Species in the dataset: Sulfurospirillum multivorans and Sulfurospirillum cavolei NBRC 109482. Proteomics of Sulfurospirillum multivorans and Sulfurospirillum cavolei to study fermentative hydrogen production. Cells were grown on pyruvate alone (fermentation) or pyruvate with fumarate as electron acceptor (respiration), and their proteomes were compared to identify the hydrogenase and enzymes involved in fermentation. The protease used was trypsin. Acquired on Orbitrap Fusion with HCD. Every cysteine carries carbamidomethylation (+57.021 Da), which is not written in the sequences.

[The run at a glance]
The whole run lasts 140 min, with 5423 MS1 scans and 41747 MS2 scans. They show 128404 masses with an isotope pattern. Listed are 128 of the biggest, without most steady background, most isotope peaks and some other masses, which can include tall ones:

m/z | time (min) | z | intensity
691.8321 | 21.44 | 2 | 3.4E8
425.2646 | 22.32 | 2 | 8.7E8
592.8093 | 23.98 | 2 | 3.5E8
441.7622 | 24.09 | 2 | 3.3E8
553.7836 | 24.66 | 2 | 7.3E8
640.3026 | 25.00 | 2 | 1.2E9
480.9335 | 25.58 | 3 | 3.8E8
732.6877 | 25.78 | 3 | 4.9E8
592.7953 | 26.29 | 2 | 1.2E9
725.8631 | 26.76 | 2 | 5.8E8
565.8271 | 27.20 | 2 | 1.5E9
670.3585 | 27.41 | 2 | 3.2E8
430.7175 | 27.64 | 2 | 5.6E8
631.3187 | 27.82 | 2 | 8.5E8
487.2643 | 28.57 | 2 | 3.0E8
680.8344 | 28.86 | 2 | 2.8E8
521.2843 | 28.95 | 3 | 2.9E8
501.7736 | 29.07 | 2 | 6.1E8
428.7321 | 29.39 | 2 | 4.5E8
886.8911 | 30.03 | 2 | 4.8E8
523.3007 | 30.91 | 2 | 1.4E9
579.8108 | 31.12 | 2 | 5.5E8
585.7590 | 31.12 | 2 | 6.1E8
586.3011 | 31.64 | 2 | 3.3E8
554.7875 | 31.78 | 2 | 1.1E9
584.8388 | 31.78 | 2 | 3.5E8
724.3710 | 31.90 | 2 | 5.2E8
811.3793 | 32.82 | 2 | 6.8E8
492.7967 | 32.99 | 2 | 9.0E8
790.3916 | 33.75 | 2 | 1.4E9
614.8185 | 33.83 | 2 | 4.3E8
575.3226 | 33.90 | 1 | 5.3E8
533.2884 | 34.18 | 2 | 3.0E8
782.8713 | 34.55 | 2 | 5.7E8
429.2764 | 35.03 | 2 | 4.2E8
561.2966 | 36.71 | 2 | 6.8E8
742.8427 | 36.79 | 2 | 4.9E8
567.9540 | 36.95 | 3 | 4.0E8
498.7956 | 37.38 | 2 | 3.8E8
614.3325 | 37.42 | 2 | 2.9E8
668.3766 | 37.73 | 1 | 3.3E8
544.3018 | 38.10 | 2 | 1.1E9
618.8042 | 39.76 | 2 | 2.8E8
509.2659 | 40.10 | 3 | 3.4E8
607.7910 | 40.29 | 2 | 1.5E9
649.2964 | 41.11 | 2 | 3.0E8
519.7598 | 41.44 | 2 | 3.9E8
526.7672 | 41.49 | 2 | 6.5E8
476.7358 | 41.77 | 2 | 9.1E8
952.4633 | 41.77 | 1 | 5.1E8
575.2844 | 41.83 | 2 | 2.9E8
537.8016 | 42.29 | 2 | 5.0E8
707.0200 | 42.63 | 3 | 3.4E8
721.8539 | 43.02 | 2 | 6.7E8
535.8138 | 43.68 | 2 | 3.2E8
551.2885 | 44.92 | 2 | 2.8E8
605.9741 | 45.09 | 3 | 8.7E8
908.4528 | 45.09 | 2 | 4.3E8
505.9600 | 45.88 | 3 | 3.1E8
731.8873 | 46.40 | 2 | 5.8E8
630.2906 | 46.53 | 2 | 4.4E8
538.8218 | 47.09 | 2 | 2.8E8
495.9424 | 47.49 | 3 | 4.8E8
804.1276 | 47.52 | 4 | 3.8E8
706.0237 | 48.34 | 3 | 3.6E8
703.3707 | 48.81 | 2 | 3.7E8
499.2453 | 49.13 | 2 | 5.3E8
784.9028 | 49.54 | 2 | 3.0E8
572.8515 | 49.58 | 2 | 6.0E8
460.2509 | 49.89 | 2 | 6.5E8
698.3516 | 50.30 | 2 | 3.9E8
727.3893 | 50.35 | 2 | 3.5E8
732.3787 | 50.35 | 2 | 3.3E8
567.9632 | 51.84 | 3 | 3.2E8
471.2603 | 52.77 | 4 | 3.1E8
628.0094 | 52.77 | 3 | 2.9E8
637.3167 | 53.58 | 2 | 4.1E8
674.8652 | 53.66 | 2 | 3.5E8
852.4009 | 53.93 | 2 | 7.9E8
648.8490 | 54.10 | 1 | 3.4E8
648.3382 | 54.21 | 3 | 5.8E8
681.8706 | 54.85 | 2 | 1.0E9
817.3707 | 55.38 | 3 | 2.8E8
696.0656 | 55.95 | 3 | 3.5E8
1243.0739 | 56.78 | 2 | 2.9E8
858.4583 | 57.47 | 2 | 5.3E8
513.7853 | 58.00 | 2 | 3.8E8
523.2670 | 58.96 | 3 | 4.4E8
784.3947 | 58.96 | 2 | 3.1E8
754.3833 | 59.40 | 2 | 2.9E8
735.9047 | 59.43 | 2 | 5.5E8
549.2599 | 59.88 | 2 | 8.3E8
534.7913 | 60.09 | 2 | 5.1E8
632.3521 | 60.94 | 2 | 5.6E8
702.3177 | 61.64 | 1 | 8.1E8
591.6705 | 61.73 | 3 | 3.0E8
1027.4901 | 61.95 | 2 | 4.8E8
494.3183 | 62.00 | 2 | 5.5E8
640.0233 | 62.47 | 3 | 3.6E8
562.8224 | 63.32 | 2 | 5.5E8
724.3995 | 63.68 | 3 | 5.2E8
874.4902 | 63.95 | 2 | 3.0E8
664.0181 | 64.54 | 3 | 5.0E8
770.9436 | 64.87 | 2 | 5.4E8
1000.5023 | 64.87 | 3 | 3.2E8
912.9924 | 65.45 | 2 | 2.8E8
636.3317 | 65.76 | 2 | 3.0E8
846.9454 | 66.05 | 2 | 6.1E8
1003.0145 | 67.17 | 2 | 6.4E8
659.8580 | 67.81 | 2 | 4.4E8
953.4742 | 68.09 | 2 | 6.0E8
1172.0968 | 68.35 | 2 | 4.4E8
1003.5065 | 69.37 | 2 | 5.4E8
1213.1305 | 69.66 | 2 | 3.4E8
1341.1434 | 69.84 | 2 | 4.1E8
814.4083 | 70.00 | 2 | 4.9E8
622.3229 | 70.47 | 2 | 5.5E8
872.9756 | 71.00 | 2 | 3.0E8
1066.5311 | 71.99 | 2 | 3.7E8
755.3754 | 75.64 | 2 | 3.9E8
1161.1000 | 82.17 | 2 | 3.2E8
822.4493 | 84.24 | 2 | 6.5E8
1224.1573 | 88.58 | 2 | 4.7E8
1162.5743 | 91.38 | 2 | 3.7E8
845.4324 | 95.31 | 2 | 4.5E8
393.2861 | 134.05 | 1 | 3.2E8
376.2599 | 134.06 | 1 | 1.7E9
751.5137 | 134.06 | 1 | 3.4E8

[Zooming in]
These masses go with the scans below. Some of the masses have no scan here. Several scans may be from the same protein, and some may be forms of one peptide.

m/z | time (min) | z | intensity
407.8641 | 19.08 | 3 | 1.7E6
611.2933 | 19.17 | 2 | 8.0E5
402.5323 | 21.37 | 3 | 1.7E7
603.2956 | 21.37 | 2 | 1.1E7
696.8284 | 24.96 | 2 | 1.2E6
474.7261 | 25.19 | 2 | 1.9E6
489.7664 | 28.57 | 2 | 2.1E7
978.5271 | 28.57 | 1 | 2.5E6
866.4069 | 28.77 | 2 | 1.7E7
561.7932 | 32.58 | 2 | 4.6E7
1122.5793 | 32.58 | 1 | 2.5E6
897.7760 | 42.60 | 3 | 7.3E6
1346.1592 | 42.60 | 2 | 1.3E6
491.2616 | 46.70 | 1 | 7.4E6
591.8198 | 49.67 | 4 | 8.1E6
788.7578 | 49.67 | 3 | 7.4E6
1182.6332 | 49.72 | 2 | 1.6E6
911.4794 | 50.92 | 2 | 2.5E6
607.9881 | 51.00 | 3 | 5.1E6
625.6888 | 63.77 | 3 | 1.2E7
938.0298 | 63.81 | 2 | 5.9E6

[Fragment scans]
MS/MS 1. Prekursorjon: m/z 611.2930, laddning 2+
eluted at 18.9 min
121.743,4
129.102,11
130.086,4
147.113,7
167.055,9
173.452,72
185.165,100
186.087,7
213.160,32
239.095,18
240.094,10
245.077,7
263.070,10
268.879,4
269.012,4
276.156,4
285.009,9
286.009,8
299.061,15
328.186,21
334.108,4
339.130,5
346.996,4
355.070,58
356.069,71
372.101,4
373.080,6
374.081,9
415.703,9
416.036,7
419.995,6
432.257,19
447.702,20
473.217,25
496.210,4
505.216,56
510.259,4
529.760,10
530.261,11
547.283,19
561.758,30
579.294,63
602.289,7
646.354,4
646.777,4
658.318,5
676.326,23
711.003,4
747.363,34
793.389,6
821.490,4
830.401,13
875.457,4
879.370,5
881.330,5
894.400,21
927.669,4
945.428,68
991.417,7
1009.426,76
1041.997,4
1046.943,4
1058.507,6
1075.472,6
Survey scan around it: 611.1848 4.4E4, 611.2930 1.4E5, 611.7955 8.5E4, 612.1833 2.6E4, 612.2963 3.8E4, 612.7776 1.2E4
Peak assignments: 147.113 is y1 +K; 276.156 is y2 +E; 432.257 is y3 +R; 547.283 is y4 +D; 676.326 is y5 +E; 747.363 is y6 +A; 894.400 is y7 +M(ox); 447.702 is y7^2+; 1009.426 is y8 +D; 505.216 is y8^2+; 561.758 is y9^2+ +I; 213.160 is b2 +VI; 328.186 is b3 +D; 1075.472 is b9; 129.102 is y1-18; 130.086 is y1-17; 530.261 is y4-17; 658.318 is y5-18; 830.401 is y7-64; 415.703 is y7-64^2+; 945.428 is y8-64; 991.417 is y8-18; 473.217 is y8-64^2+; 496.210 is y8-18^2+; 1058.507 is y9-64; 529.760 is y9-64^2+; 185.165 is a2; 579.294 is precursor-64^2+; 602.289 is precursor-18^2+; 245.077 is internal-ED; 263.070 is internal-DM(ox); 334.108 is internal-DM(ox)A
Best hit: VIDM(ox)AEDREK (almost certain)
Protein: Carbamoyl phosphate synthase large chain (carB, A0AA86E1A4)

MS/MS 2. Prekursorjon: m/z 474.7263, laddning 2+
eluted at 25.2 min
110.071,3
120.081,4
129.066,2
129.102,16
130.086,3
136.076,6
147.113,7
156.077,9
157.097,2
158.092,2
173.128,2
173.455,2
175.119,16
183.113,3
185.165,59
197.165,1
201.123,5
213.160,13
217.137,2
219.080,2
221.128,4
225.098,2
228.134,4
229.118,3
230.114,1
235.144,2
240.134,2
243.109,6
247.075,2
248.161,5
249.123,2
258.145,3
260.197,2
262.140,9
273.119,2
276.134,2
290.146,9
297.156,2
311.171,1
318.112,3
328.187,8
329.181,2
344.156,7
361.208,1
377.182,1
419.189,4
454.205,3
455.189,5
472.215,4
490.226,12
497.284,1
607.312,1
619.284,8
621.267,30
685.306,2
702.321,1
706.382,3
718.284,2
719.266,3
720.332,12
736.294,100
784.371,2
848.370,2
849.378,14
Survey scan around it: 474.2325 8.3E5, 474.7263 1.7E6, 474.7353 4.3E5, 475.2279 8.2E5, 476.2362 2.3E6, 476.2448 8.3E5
Against scan 1, this peptide measures about 273.13 Da lighter. Recurring here: scan 1's b2 and b3. Moved by the same mass: scan 1's y7 to 621.267 (y5 here), y8 to 736.294 (y6 here).
Peak assignments: 175.119 is y1 +R; 290.146 is y2 +D; 419.189 is y3 +E; 490.226 is y4 +A; 621.267 is y5 +M; 736.294 is y6 +D; 849.378 is y7 +I; 213.160 is b2 +VI; 328.187 is b3 +D; 158.092 is y1-17; 273.119 is y2-17; 472.215 is y4-18; 718.284 is y6-18; 719.266 is y6-17; 185.165 is a2; 201.123 is internal-ID-28; 219.080 is internal-DM-28; 229.118 is internal-ID; 247.075 is internal-DM; 318.112 is internal-DMA
Best hit: VIDMAEDR (almost certain)
Protein: Carbamoyl phosphate synthase large chain (carB, A0AA86E1A4)

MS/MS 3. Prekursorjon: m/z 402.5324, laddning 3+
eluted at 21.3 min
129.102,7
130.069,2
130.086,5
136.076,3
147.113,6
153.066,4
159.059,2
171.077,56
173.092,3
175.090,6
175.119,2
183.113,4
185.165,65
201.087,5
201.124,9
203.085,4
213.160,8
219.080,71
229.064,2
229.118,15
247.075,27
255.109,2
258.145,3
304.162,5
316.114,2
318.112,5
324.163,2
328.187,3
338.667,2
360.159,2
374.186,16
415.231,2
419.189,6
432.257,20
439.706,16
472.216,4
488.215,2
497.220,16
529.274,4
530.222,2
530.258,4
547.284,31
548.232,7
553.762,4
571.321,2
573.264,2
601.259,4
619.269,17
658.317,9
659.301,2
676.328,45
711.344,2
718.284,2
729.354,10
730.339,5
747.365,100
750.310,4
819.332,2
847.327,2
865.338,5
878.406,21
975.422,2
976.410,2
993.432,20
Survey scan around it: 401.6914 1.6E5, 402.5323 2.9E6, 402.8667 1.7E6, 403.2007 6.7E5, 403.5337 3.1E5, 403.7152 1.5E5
Compared with scan 1, the neutral mass is about 16.00 Da lighter. The peaks in common include that scan's b2, b3, y1, y3, y4, y5 and y6. Shifted by that mass, divided by the ion's charge: that scan's y7 to 878.406, y7^2+ to 439.706, y8 to 993.432, y8^2+ to 497.220, y9^2+ to 553.762.
Peak assignments: 147.113 is y1 +K; 432.257 is y3 +RE; 547.284 is y4 +D; 676.328 is y5 +E; 338.667 is y5^2+; 747.365 is y6 +A; 374.186 is y6^2+; 878.406 is y7 +M; 439.706 is y7^2+; 993.432 is y8 +D; 497.220 is y8^2+; 553.762 is y9^2+ +I; 213.160 is b2 +VI; 328.187 is b3 +D; 129.102 is y1-18; 130.086 is y1-17; 258.145 is y2-18; 130.069 is y2-17^2+; 415.231 is y3-17; 529.274 is y4-18; 658.317 is y5-18; 729.354 is y6-18; 730.339 is y6-17; 975.422 is y8-18; 976.410 is y8-17; 488.215 is y8-18^2+; 185.165 is a2; 173.092 is internal-AE-28; 175.090 is internal-MA-28; 201.087 is internal-AE; 201.124 is internal-ID-28; 203.085 is internal-MA; 219.080 is internal-DM-28; 229.118 is internal-ID; 247.075 is internal-DM; 316.114 is internal-AED; 318.112 is internal-DMA; 360.159 is internal-IDM; 472.216 is internal-AEDR; 530.222 is internal-EDRE
Best hit: VIDMAEDREK (almost certain)
Protein: Carbamoyl phosphate synthase large chain (carB, A0AA86E1A4)

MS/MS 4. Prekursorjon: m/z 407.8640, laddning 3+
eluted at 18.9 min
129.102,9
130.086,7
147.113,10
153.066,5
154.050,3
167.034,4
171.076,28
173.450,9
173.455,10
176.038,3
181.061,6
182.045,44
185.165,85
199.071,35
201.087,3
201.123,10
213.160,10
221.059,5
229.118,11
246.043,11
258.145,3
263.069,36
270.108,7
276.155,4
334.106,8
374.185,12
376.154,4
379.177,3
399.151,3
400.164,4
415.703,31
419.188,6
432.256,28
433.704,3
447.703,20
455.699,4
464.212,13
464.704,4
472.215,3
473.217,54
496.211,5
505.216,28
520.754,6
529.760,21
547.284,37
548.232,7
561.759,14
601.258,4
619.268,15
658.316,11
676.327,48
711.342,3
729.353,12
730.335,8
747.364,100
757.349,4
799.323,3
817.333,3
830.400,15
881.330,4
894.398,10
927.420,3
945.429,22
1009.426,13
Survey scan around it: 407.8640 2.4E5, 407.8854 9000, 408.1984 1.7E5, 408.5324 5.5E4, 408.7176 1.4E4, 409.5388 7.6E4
Same neutral mass as scan 1, in a different charge state and at about the same time. Shared peaks include that scan's y4, y5, y6, y7, y7^2+, y8, y8^2+ and y9^2+.
Peak assignments: 147.113 is y1 +K; 276.155 is y2 +E; 432.256 is y3 +R; 547.284 is y4 +D; 676.327 is y5 +E; 747.364 is y6 +A; 374.185 is y6^2+; 894.398 is y7 +M(ox); 447.703 is y7^2+; 1009.426 is y8 +D; 505.216 is y8^2+; 561.759 is y9^2+ +I; 213.160 is b2 +VI; 129.102 is y1-18; 130.086 is y1-17; 258.145 is y2-18; 658.316 is y5-18; 729.353 is y6-18; 730.335 is y6-17; 830.400 is y7-64; 415.703 is y7-64^2+; 945.429 is y8-64; 473.217 is y8-64^2+; 496.211 is y8-18^2+; 529.760 is y9-64^2+; 185.165 is a2; 201.087 is internal-AE; 201.123 is internal-ID-28; 229.118 is internal-ID; 263.069 is internal-DM(ox); 334.106 is internal-DM(ox)A; 376.154 is internal-IDM(ox); 472.215 is internal-AEDR
Best hit: VIDM(ox)AEDREK (almost certain)
Protein: Carbamoyl phosphate synthase large chain (carB, A0AA86E1A4)

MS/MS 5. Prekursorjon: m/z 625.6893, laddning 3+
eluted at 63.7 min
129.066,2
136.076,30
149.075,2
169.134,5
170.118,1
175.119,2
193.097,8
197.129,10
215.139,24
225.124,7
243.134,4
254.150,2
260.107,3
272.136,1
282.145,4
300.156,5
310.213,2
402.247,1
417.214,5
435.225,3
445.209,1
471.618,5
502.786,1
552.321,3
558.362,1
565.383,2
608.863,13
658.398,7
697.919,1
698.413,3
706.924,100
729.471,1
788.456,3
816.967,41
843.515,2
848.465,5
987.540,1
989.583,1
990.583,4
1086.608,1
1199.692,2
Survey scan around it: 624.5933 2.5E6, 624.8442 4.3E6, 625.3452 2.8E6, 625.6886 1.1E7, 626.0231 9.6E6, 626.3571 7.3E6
Peak assignments: 175.119 is y1 +R; 402.247 is y4 +LGG; 848.465 is y8; 502.786 is y9^2+ +R; 552.321 is y10^2+ +V; 608.863 is y11^2+ +L; 658.398 is y12^2+ +V; 706.924 is y13^2+ +P; 788.456 is y14^2+ +Y; 816.967 is y15^2+ +G; 243.134 is b2 +EI; 300.156 is b3 +G; 272.136 is y3-17; 987.540 is y9-17; 1086.608 is y10-17; 1199.692 is y11-17; 697.919 is y13-18^2+; 698.413 is y13-17^2+; 225.124 is b2-18; 282.145 is b3-18; 445.209 is b4-18; 215.139 is a2; 169.134 is internal-PV-28; 197.129 is internal-PV; 310.213 is internal-PVL; 417.214 is internal-GYPV; 565.383 is internal-PVLVR; 136.076 is immonium Y
Best hit: EIGYPVLVRPSYVLGGR (almost certain)
Protein: Carbamoyl phosphate synthase large chain (carB, A0AA86E1A4)

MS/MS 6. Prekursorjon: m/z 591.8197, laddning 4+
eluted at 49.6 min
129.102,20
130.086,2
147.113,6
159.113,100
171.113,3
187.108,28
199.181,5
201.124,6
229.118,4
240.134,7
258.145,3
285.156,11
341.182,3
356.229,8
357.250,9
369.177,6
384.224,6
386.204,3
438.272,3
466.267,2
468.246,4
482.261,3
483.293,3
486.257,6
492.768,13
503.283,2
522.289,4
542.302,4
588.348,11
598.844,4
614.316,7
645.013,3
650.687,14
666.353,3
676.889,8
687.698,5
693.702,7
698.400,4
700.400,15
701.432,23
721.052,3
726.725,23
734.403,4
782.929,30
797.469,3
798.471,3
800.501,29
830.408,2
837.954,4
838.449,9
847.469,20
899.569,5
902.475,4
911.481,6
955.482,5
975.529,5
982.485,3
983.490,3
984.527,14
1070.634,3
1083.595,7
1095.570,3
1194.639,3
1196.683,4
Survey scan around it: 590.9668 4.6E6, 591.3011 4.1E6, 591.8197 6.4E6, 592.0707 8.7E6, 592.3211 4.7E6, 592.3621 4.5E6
Peak assignments: 147.113 is y1 +K; 357.250 is y3 +PL; 700.400 is y7; 847.469 is y8 +F; 984.527 is y9 +H; 492.768 is y9^2+; 1083.595 is y10 +V; 542.302 is y10^2+; 1196.683 is y11 +I; 598.844 is y11^2+; 676.889 is y13^2+ +GV; 734.403 is y14^2+ +D; 782.929 is y15^2+ +P; 522.289 is y15^3+; 911.481 is y17^2+ +EQ; 975.529 is y18^2+ +K; 650.687 is y18^3+; 693.702 is y19^3+ +E; 726.725 is y20^3+ +V; 187.108 is b2 +SV; 129.102 is y1-18; 130.086 is y1-17; 837.954 is y16-18^2+; 838.449 is y16-17^2+; 902.475 is y17-18^2+; 159.113 is a2; 201.124 is internal-VE-28; 229.118 is internal-VE; 240.134 is internal-EK-18; 258.145 is internal-EK; 369.177 is internal-PDGV; 386.204 is internal-KEQ; 482.261 is internal-PDGVI; 486.257 is internal-VEKE
Best hit: SVVEKEQPDGVIVHFGGQTPLK (almost certain)
Protein: Carbamoyl phosphate synthase large chain (carB, A0AA86E1A4)
Likely also present: LGNVVLTQALR/2 at m/z 592.36, with 171.113 is b2; 285.156 is b3; 384.224 is b4; 483.293 is b5; 588.348 is y5; 701.432 is y6; 800.501 is y7; 899.569 is y8; 1070.634 is y10

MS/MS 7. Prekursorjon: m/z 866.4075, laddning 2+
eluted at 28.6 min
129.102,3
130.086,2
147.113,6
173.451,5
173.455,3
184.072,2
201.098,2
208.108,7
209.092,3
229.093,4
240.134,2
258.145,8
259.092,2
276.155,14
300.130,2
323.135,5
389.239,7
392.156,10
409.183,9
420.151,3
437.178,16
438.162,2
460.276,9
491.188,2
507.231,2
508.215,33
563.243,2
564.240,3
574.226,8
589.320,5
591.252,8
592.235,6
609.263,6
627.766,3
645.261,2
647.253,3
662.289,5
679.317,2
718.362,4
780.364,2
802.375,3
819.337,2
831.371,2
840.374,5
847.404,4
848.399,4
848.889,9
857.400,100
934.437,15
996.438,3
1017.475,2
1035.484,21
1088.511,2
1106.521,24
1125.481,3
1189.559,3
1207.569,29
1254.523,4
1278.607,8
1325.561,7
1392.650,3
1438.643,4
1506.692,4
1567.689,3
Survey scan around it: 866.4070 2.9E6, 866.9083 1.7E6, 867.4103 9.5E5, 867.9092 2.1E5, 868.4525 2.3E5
Peak assignments: 147.113 is y1 +K; 276.155 is y2 +E; 389.239 is y3 +I; 460.276 is y4 +A; 589.320 is y5 +E; 718.362 is y6 +E; 847.404 is y7 +E; 934.437 is y8 +S; 1035.484 is y9 +T; 1106.521 is y10 +A; 1207.569 is y11 +T; 1278.607 is y12 +A; 1392.650 is y13 +N; 1506.692 is y14 +N; 802.375 is y15^2+ +P; 129.102 is y1-18; 130.086 is y1-17; 258.145 is y2-18; 1017.475 is y9-18; 1088.511 is y10-18; 1189.559 is y11-18; 208.108 is b2-18; 209.092 is b2-17; 323.135 is b3-17; 437.178 is b4-17; 507.231 is b5-18; 508.215 is b5-17; 609.263 is b6-17; 679.317 is b7-18; 780.364 is b8-18; 996.438 is b10-18; 1125.481 is b11-18; 1254.523 is b12-18; 1325.561 is b13-18; 1438.643 is b14-18; 1567.689 is b15-18; 857.400 is precursor-18^2+; 201.098 is internal-NN-28; 229.093 is internal-NN; 259.092 is internal-EE; 300.130 is internal-NNA
Best hit: QPNNATATSEEEAIEK (almost certain)
Protein: Carbamoyl phosphate synthase large chain (carB, A0AA86E1A4)

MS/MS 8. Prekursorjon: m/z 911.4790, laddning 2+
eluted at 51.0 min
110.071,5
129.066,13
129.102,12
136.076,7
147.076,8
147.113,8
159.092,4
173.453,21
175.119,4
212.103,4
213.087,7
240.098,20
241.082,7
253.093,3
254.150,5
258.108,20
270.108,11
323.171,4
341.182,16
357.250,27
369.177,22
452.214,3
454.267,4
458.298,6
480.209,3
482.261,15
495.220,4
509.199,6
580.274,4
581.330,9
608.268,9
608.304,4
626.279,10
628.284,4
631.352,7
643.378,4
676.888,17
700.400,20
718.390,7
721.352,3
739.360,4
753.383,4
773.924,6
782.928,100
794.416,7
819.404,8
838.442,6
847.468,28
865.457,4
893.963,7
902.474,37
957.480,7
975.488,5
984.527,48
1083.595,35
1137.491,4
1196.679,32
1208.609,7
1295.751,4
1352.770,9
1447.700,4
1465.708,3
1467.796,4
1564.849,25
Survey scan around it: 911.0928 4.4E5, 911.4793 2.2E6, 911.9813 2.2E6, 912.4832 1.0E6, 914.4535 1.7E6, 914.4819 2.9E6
Relative to scan 6, this peptide measures about 542.31 Da lighter. Shared peaks include that scan's y3, y7, y8, y9, y10, y11, y13^2+ and y15^2+.
Peak assignments: 147.113 is y1 +K; 357.250 is y3 +PL; 458.298 is y4 +T; 643.378 is y6 +GQ; 700.400 is y7 +G; 847.468 is y8 +F; 984.527 is y9 +H; 1083.595 is y10 +V; 1196.679 is y11 +I; 1295.751 is y12 +V; 1352.770 is y13 +G; 676.888 is y13^2+; 1467.796 is y14 +D; 1564.849 is y15 +P; 782.928 is y15^2+; 258.108 is b2 +EQ; 626.279 is b6; 739.360 is b7 +I; 975.488 is b9 +VH; 1465.708 is b14; 129.102 is y1-18; 773.924 is y15-18^2+; 240.098 is b2-18; 241.082 is b2-17; 509.199 is b5-18; 608.268 is b6-18; 721.352 is b7-18; 957.480 is b9-18; 1447.700 is b14-18; 902.474 is precursor-18^2+; 213.087 is internal-PD; 270.108 is internal-PDG; 369.177 is internal-PDGV; 482.261 is internal-PDGVI; 581.330 is internal-PDGVIV; 110.071 is immonium H
Best hit: EQPDGVIVHFGGQTPLK (almost certain)
Protein: Carbamoyl phosphate synthase large chain (carB, A0AA86E1A4)

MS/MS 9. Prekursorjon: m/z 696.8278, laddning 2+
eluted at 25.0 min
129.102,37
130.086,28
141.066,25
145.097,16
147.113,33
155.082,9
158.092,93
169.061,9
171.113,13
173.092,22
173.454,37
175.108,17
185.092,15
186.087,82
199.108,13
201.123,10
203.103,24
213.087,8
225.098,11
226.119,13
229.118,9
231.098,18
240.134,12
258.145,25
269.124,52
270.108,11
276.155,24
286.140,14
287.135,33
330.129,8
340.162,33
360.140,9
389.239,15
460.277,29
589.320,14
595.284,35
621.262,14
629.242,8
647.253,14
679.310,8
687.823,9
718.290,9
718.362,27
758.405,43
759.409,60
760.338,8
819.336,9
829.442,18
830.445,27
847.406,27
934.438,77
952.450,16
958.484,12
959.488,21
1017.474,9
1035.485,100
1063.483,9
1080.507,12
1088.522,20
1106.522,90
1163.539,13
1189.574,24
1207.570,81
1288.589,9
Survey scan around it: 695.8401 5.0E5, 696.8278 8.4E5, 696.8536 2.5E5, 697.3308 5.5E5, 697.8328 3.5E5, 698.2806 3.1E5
Relative to scan 7, this peptide measures about 339.16 Da lighter. Recurring here: scan 7's y4, y5, y6, y7, y8, y9, y10 and y11.
Peak assignments: 147.113 is y1 +K; 276.155 is y2 +E; 389.239 is y3 +I; 460.277 is y4 +A; 589.320 is y5 +E; 718.362 is y6 +E; 847.406 is y7 +E; 934.438 is y8 +S; 1035.485 is y9 +T; 1106.522 is y10 +A; 1207.570 is y11 +T; 186.087 is b2 +NA; 287.135 is b3 +T; 129.102 is y1-18; 130.086 is y1-17; 258.145 is y2-18; 1017.474 is y9-18; 595.284 is y11-18^2+; 169.061 is b2-17; 269.124 is b3-18; 270.108 is b3-17; 340.162 is b4-18; 158.092 is a2; 687.823 is precursor-18^2+; 145.097 is internal-AT-28; 155.082 is internal-AT-18; 173.092 is internal-AT; 330.129 is internal-EEA
Best hit: NATATSEEEAIEK (almost certain)
Protein: Carbamoyl phosphate synthase large chain (carB, A0AA86E1A4)

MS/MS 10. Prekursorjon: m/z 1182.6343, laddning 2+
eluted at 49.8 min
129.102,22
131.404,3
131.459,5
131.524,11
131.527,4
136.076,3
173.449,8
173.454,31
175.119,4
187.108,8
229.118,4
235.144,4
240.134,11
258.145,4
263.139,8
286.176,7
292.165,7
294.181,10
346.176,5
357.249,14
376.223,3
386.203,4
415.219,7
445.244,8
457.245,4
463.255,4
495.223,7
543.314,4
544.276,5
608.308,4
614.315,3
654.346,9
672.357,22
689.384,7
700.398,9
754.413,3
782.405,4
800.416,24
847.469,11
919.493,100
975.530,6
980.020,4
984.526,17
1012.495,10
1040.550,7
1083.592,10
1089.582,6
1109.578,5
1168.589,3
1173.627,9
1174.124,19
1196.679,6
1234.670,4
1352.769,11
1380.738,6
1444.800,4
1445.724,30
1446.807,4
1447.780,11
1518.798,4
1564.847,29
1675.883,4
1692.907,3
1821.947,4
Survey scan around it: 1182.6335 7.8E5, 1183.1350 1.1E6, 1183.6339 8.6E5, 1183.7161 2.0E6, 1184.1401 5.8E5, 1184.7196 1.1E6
Same neutral mass as scan 6, at another charge and at about the same time. Shared peaks include that scan's b2, y3, y7, y8, y9, y10, y11 and y18^2+.
Peak assignments: 357.249 is y3 +PLK; 700.398 is y7; 847.469 is y8 +F; 984.526 is y9 +H; 1083.592 is y10 +V; 1196.679 is y11 +I; 1352.769 is y13 +GV; 1564.847 is y15 +PD; 1692.907 is y16 +Q; 1821.947 is y17 +E; 975.530 is y18^2+ +K; 1089.582 is y20^2+ +VE; 187.108 is b2 +SV; 286.176 is b3 +V; 415.219 is b4 +E; 543.314 is b5 +K; 672.357 is b6 +E; 800.416 is b7 +Q; 1012.495 is b9 +PD; 1168.589 is b11 +GV; 1380.738 is b13 +IV; 1109.578 is b21^2+; 129.102 is y1-18; 1675.883 is y16-17; 654.346 is b6-18; 782.405 is b7-18; 1173.627 is precursor-18^2+; 1174.124 is precursor-17^2+; 229.118 is internal-VE; 240.134 is internal-EK-18; 258.145 is internal-EK; 386.203 is internal-KEQ
Best hit: SVVEKEQPDGVIVHFGGQTPLK (almost certain)
Protein: Carbamoyl phosphate synthase large chain (carB, A0AA86E1A4)

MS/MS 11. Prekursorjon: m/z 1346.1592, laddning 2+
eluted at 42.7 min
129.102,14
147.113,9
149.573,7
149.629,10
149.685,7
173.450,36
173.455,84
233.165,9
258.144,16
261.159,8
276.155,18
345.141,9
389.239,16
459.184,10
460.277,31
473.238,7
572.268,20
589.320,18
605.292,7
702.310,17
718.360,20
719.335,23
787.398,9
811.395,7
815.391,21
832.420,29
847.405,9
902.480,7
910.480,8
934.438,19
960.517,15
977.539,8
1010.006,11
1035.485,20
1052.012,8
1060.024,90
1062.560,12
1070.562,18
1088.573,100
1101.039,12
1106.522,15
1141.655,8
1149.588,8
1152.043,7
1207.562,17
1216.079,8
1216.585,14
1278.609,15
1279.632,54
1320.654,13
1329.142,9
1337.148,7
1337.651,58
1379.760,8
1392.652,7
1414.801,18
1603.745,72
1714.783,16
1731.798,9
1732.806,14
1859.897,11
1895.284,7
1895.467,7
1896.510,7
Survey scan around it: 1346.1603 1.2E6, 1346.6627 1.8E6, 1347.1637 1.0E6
Relative to scan 7, this peptide measures about 959.50 Da heavier. Recurring here: that scan's y6, y7, y8, y9, y10, y11, y12 and y13.
Peak assignments: 147.113 is y1 +K; 276.155 is y2 +E; 389.239 is y3 +I; 460.277 is y4 +A; 589.320 is y5 +E; 718.360 is y6 +E; 847.405 is y7 +E; 934.438 is y8 +S; 1035.485 is y9 +T; 1106.522 is y10 +A; 1207.562 is y11 +T; 1278.609 is y12 +A; 1392.652 is y13 +N; 1603.745 is y15 +PN; 1731.798 is y16 +Q; 1859.897 is y17 +K; 1101.039 is y20^2+ +NNI; 1216.079 is y22^2+ +TE; 261.159 is b2 +FI; 605.292 is b5 +TEN; 719.335 is b6 +N; 832.420 is b7 +I; 960.517 is b8 +K; 1088.573 is b9 +Q; 1052.012 is b19^2+; 1152.043 is b21^2+ +EA; 129.102 is y1-18; 258.144 is y2-18; 1714.783 is y16-17; 473.238 is b4-18; 702.310 is b6-17; 815.391 is b7-17; 1070.562 is b9-18; 233.165 is a2; 1337.148 is precursor-18^2+; 1337.651 is precursor-17^2+; 345.141 is internal-TEN; 459.184 is internal-TENN; 1216.585 is y22^2+ isotope; 1732.806 is y16 isotope
Best hit: FITENNIKQPNNATATSEEEAIEK (almost certain)
Protein: Carbamoyl phosphate synthase large chain (carB, A0AA86E1A4)

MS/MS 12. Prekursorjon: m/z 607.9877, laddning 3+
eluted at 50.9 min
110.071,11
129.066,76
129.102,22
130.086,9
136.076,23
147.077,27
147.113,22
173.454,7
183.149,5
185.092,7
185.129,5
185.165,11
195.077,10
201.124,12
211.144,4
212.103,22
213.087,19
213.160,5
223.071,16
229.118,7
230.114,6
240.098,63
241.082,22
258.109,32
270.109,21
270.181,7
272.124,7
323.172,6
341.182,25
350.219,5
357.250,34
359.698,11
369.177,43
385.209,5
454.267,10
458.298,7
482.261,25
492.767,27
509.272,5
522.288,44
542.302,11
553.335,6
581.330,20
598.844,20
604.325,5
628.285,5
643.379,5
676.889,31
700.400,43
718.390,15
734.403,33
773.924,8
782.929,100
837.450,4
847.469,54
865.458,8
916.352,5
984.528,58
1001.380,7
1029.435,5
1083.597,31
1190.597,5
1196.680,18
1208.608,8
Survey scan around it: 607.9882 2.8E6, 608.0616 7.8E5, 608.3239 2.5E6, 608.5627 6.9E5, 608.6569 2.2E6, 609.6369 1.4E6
The same neutral mass as scan 8, at another charge and at about the same time. The peaks in common include that scan's y6, y7, y8, y9, y10, y11, y13^2+ and y15^2+.
Peak assignments: 147.113 is y1 +K; 357.250 is y3 +PL; 458.298 is y4 +T; 643.379 is y6 +GQ; 700.400 is y7 +G; 847.469 is y8 +F; 984.528 is y9 +H; 492.767 is y9^2+; 1083.597 is y10 +V; 542.302 is y10^2+; 1196.680 is y11 +I; 598.844 is y11^2+; 676.889 is y13^2+ +GV; 734.403 is y14^2+ +D; 782.929 is y15^2+ +P; 522.288 is y15^3+; 258.109 is b2 +EQ; 129.102 is y1-18; 130.086 is y1-17; 773.924 is y15-18^2+; 240.098 is b2-18; 241.082 is b2-17; 230.114 is a2; 183.149 is internal-PL-28; 185.092 is internal-PD-28; 185.165 is internal-VI-28; 211.144 is internal-PL; 213.087 is internal-PD; 213.160 is internal-VI; 270.109 is internal-PDG; 270.181 is internal-GVI; 272.124 is internal-DGV; 350.219 is internal-IVH; 369.177 is internal-PDGV; 385.209 is internal-DGVI; 482.261 is internal-PDGVI; 581.330 is internal-PDGVIV; 110.071 is immonium H
Best hit: EQPDGVIVHFGGQTPLK (almost certain)
Protein: Carbamoyl phosphate synthase large chain (carB, A0AA86E1A4)

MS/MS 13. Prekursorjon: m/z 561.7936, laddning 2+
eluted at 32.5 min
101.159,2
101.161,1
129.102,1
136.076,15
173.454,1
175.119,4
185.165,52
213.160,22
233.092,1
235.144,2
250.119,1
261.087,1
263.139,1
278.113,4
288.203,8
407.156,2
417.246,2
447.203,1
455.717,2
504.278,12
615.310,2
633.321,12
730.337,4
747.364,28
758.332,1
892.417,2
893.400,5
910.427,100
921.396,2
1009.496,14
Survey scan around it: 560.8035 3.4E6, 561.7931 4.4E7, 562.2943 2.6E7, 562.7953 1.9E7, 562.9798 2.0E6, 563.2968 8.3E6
Peak assignments: 175.119 is y1 +R; 288.203 is y2 +L; 417.246 is y3 +E; 504.278 is y4 +S; 633.321 is y5 +E; 747.364 is y6 +N; 910.427 is y7 +Y; 455.717 is y7^2+; 1009.496 is y8 +V; 213.160 is b2 +IV; 615.310 is y5-18; 730.337 is y6-17; 892.417 is y7-18; 893.400 is y7-17; 447.203 is y7-17^2+; 185.165 is a2; 235.144 is internal-VY-28; 250.119 is internal-YN-28; 263.139 is internal-VY; 278.113 is internal-YN; 407.156 is internal-YNE; 136.076 is immonium Y
Best hit: IVYNESELR (almost certain)
Protein: Carbamoyl phosphate synthase large chain (carB, A0AA86E1A4)

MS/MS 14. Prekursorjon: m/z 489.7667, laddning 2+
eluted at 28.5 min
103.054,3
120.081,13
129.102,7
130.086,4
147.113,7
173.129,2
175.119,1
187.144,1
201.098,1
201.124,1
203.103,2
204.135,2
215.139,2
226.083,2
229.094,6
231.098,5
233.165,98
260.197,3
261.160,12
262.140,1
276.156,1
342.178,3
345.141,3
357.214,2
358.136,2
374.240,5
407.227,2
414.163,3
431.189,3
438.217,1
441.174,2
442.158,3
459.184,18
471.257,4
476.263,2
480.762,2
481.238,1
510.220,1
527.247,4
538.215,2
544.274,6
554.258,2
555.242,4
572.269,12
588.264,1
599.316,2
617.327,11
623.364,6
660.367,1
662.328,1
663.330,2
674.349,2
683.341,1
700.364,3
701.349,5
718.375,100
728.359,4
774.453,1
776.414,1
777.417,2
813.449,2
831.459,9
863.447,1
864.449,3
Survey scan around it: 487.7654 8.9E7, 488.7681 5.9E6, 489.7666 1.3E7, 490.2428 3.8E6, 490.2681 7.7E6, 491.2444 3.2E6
Peak assignments: 147.113 is y1 +K; 260.197 is y2 +I; 374.240 is y3 +N; 617.327 is y5 +EN; 718.375 is y6 +T; 831.459 is y7 +I; 261.160 is b2 +FI; 129.102 is y1-18; 130.086 is y1-17; 357.214 is y3-17; 471.257 is y4-17; 599.316 is y5-18; 700.364 is y6-18; 701.349 is y6-17; 813.449 is y7-18; 407.227 is y7-18^2+; 588.264 is b5-17; 233.165 is a2; 480.762 is precursor-18^2+; 187.144 is internal-IT-28; 201.098 is internal-NN-28; 203.103 is internal-TE-28; 215.139 is internal-IT; 229.094 is internal-NN; 231.098 is internal-TE; 342.178 is internal-NNI; 345.141 is internal-TEN; 358.136 is internal-ENN; 459.184 is internal-TENN; 120.081 is immonium F
Best hit: FITENNIK (almost certain)
Protein: Carbamoyl phosphate synthase large chain (carB, A0AA86E1A4)

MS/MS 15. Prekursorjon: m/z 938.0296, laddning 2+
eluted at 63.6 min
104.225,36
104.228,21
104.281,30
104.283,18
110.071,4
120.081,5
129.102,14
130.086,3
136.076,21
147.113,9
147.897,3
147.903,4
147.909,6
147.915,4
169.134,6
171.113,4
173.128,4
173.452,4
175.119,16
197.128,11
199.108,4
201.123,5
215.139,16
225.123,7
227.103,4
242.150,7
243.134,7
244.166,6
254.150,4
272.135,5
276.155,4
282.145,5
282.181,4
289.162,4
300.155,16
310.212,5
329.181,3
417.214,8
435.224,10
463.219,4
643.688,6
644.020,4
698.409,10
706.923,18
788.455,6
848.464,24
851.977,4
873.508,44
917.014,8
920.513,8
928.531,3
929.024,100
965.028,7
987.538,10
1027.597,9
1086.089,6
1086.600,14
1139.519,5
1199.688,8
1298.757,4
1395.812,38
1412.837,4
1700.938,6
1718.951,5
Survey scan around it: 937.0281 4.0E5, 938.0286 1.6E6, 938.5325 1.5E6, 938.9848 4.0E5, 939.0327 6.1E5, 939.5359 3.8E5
The same neutral mass as scan 5, at another charge and at about the same time. The peaks in common include that scan's b2, b3, y1, y8, y13^2+ and y14^2+.
Peak assignments: 175.119 is y1 +R; 289.162 is y3 +GG; 848.464 is y8; 1412.837 is y13; 706.923 is y13^2+; 788.455 is y14^2+ +Y; 873.508 is y16^2+ +IG; 243.134 is b2 +EI; 300.155 is b3 +G; 463.219 is b4 +Y; 1027.597 is b9; 1700.938 is b16; 272.135 is y3-17; 987.538 is y9-17; 1086.600 is y10-17; 1199.688 is y11-17; 1298.757 is y12-17; 1395.812 is y13-17; 698.409 is y13-17^2+; 225.123 is b2-18; 282.145 is b3-18; 215.139 is a2; 435.224 is a4; 929.024 is precursor-18^2+; 169.134 is internal-PV-28; 171.113 is internal-IG; 197.128 is internal-PV; 310.212 is internal-PVL; 417.214 is internal-GYPV; 136.076 is immonium Y
Best hit: EIGYPVLVRPSYVLGGR (highly likely)
Protein: Carbamoyl phosphate synthase large chain (carB, A0AA86E1A4)

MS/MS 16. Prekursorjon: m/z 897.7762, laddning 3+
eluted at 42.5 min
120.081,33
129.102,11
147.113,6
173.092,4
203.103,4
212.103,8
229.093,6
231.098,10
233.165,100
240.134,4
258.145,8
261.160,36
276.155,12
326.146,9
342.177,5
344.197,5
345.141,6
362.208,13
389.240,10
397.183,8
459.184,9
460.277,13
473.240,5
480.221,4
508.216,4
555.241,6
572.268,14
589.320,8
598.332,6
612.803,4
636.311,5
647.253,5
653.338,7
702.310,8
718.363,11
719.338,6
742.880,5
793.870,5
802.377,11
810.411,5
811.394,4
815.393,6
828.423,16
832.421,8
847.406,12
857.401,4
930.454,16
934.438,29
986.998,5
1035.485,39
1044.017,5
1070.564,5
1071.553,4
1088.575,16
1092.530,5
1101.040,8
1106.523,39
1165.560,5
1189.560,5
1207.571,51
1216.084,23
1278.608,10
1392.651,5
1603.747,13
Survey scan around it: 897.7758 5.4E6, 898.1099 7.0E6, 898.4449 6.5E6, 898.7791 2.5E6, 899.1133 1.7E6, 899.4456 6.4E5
The same neutral mass as scan 11, in a different charge state and at about the same time. Shared peaks include scan 11's y9, y10, y11, y12, y13, y15, y20^2+ and y22^2+.
Peak assignments: 147.113 is y1 +K; 276.155 is y2 +E; 389.240 is y3 +I; 460.277 is y4 +A; 589.320 is y5 +E; 718.363 is y6 +E; 847.406 is y7 +E; 934.438 is y8 +S; 1035.485 is y9 +T; 1106.523 is y10 +A; 1207.571 is y11 +T; 1278.608 is y12 +A; 1392.651 is y13 +N; 1603.747 is y15 +PN; 802.377 is y15^2+; 930.454 is y17^2+ +KQ; 986.998 is y18^2+ +I; 1044.017 is y19^2+ +N; 1101.040 is y20^2+ +N; 1165.560 is y21^2+ +E; 1216.084 is y22^2+ +T; 261.160 is b2 +FI; 362.208 is b3 +T; 719.338 is b6 +ENN; 832.421 is b7 +I; 1088.575 is b9 +KQ; 742.880 is b13^2+; 129.102 is y1-18; 258.145 is y2-18; 1189.560 is y11-18; 793.870 is y15-17^2+; 857.401 is y16-18^2+; 1092.530 is y20-17^2+; 344.197 is b3-18; 473.240 is b4-18; 702.310 is b6-17; 815.393 is b7-17; 1070.564 is b9-18; 1071.553 is b9-17; 233.165 is a2; 173.092 is internal-AT; 203.103 is internal-TE-28; 212.103 is internal-PN; 229.093 is internal-NN; 231.098 is internal-TE; 326.146 is internal-PNN; 342.177 is internal-NNI; 345.141 is internal-TEN; 397.183 is internal-PNNA; 459.184 is internal-TENN; 120.081 is immonium F
Best hit: FITENNIKQPNNATATSEEEAIEK (almost certain)
Protein: Carbamoyl phosphate synthase large chain (carB, A0AA86E1A4)

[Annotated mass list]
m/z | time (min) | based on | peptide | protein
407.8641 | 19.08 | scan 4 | VIDM(ox)AEDREK | carB
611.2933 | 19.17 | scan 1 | VIDM(ox)AEDREK | carB
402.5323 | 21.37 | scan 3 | VIDMAEDREK | carB
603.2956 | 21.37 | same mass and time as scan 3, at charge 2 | VIDMAEDREK | carB
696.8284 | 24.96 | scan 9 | NATATSEEEAIEK | carB
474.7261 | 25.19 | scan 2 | VIDMAEDR | carB
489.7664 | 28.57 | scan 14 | FITENNIK | carB
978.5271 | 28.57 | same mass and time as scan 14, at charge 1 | FITENNIK | carB
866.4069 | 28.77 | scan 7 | QPNNATATSEEEAIEK | carB
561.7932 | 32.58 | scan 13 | IVYNESELR | carB
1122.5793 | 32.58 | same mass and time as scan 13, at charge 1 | IVYNESELR | carB
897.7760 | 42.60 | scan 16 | FITENNIKQPNNATATSEEEAIEK | carB
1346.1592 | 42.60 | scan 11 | FITENNIKQPNNATATSEEEAIEK | carB
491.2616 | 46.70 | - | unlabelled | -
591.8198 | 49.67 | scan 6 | SVVEKEQPDGVIVHFGGQTPLK | carB
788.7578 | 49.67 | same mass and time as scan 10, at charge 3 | SVVEKEQPDGVIVHFGGQTPLK | carB
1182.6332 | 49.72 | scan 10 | SVVEKEQPDGVIVHFGGQTPLK | carB
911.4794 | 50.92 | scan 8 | EQPDGVIVHFGGQTPLK | carB
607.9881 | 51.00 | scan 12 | EQPDGVIVHFGGQTPLK | carB
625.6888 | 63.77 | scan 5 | EIGYPVLVRPSYVLGGR | carB
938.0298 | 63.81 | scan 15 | EIGYPVLVRPSYVLGGR | carB

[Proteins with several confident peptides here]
- Scans 1, 2, 3, 4, 5, 6, 7, 8, 9, 10, 11, 12, 13, 14, 15 and 16: 10 peptides of Carbamoyl phosphate synthase large chain (carB, A0AA86E1A4). These scans cover residues 626-647, 666-675, 679-702, 705-721 and 725-733 of its 1085 residues.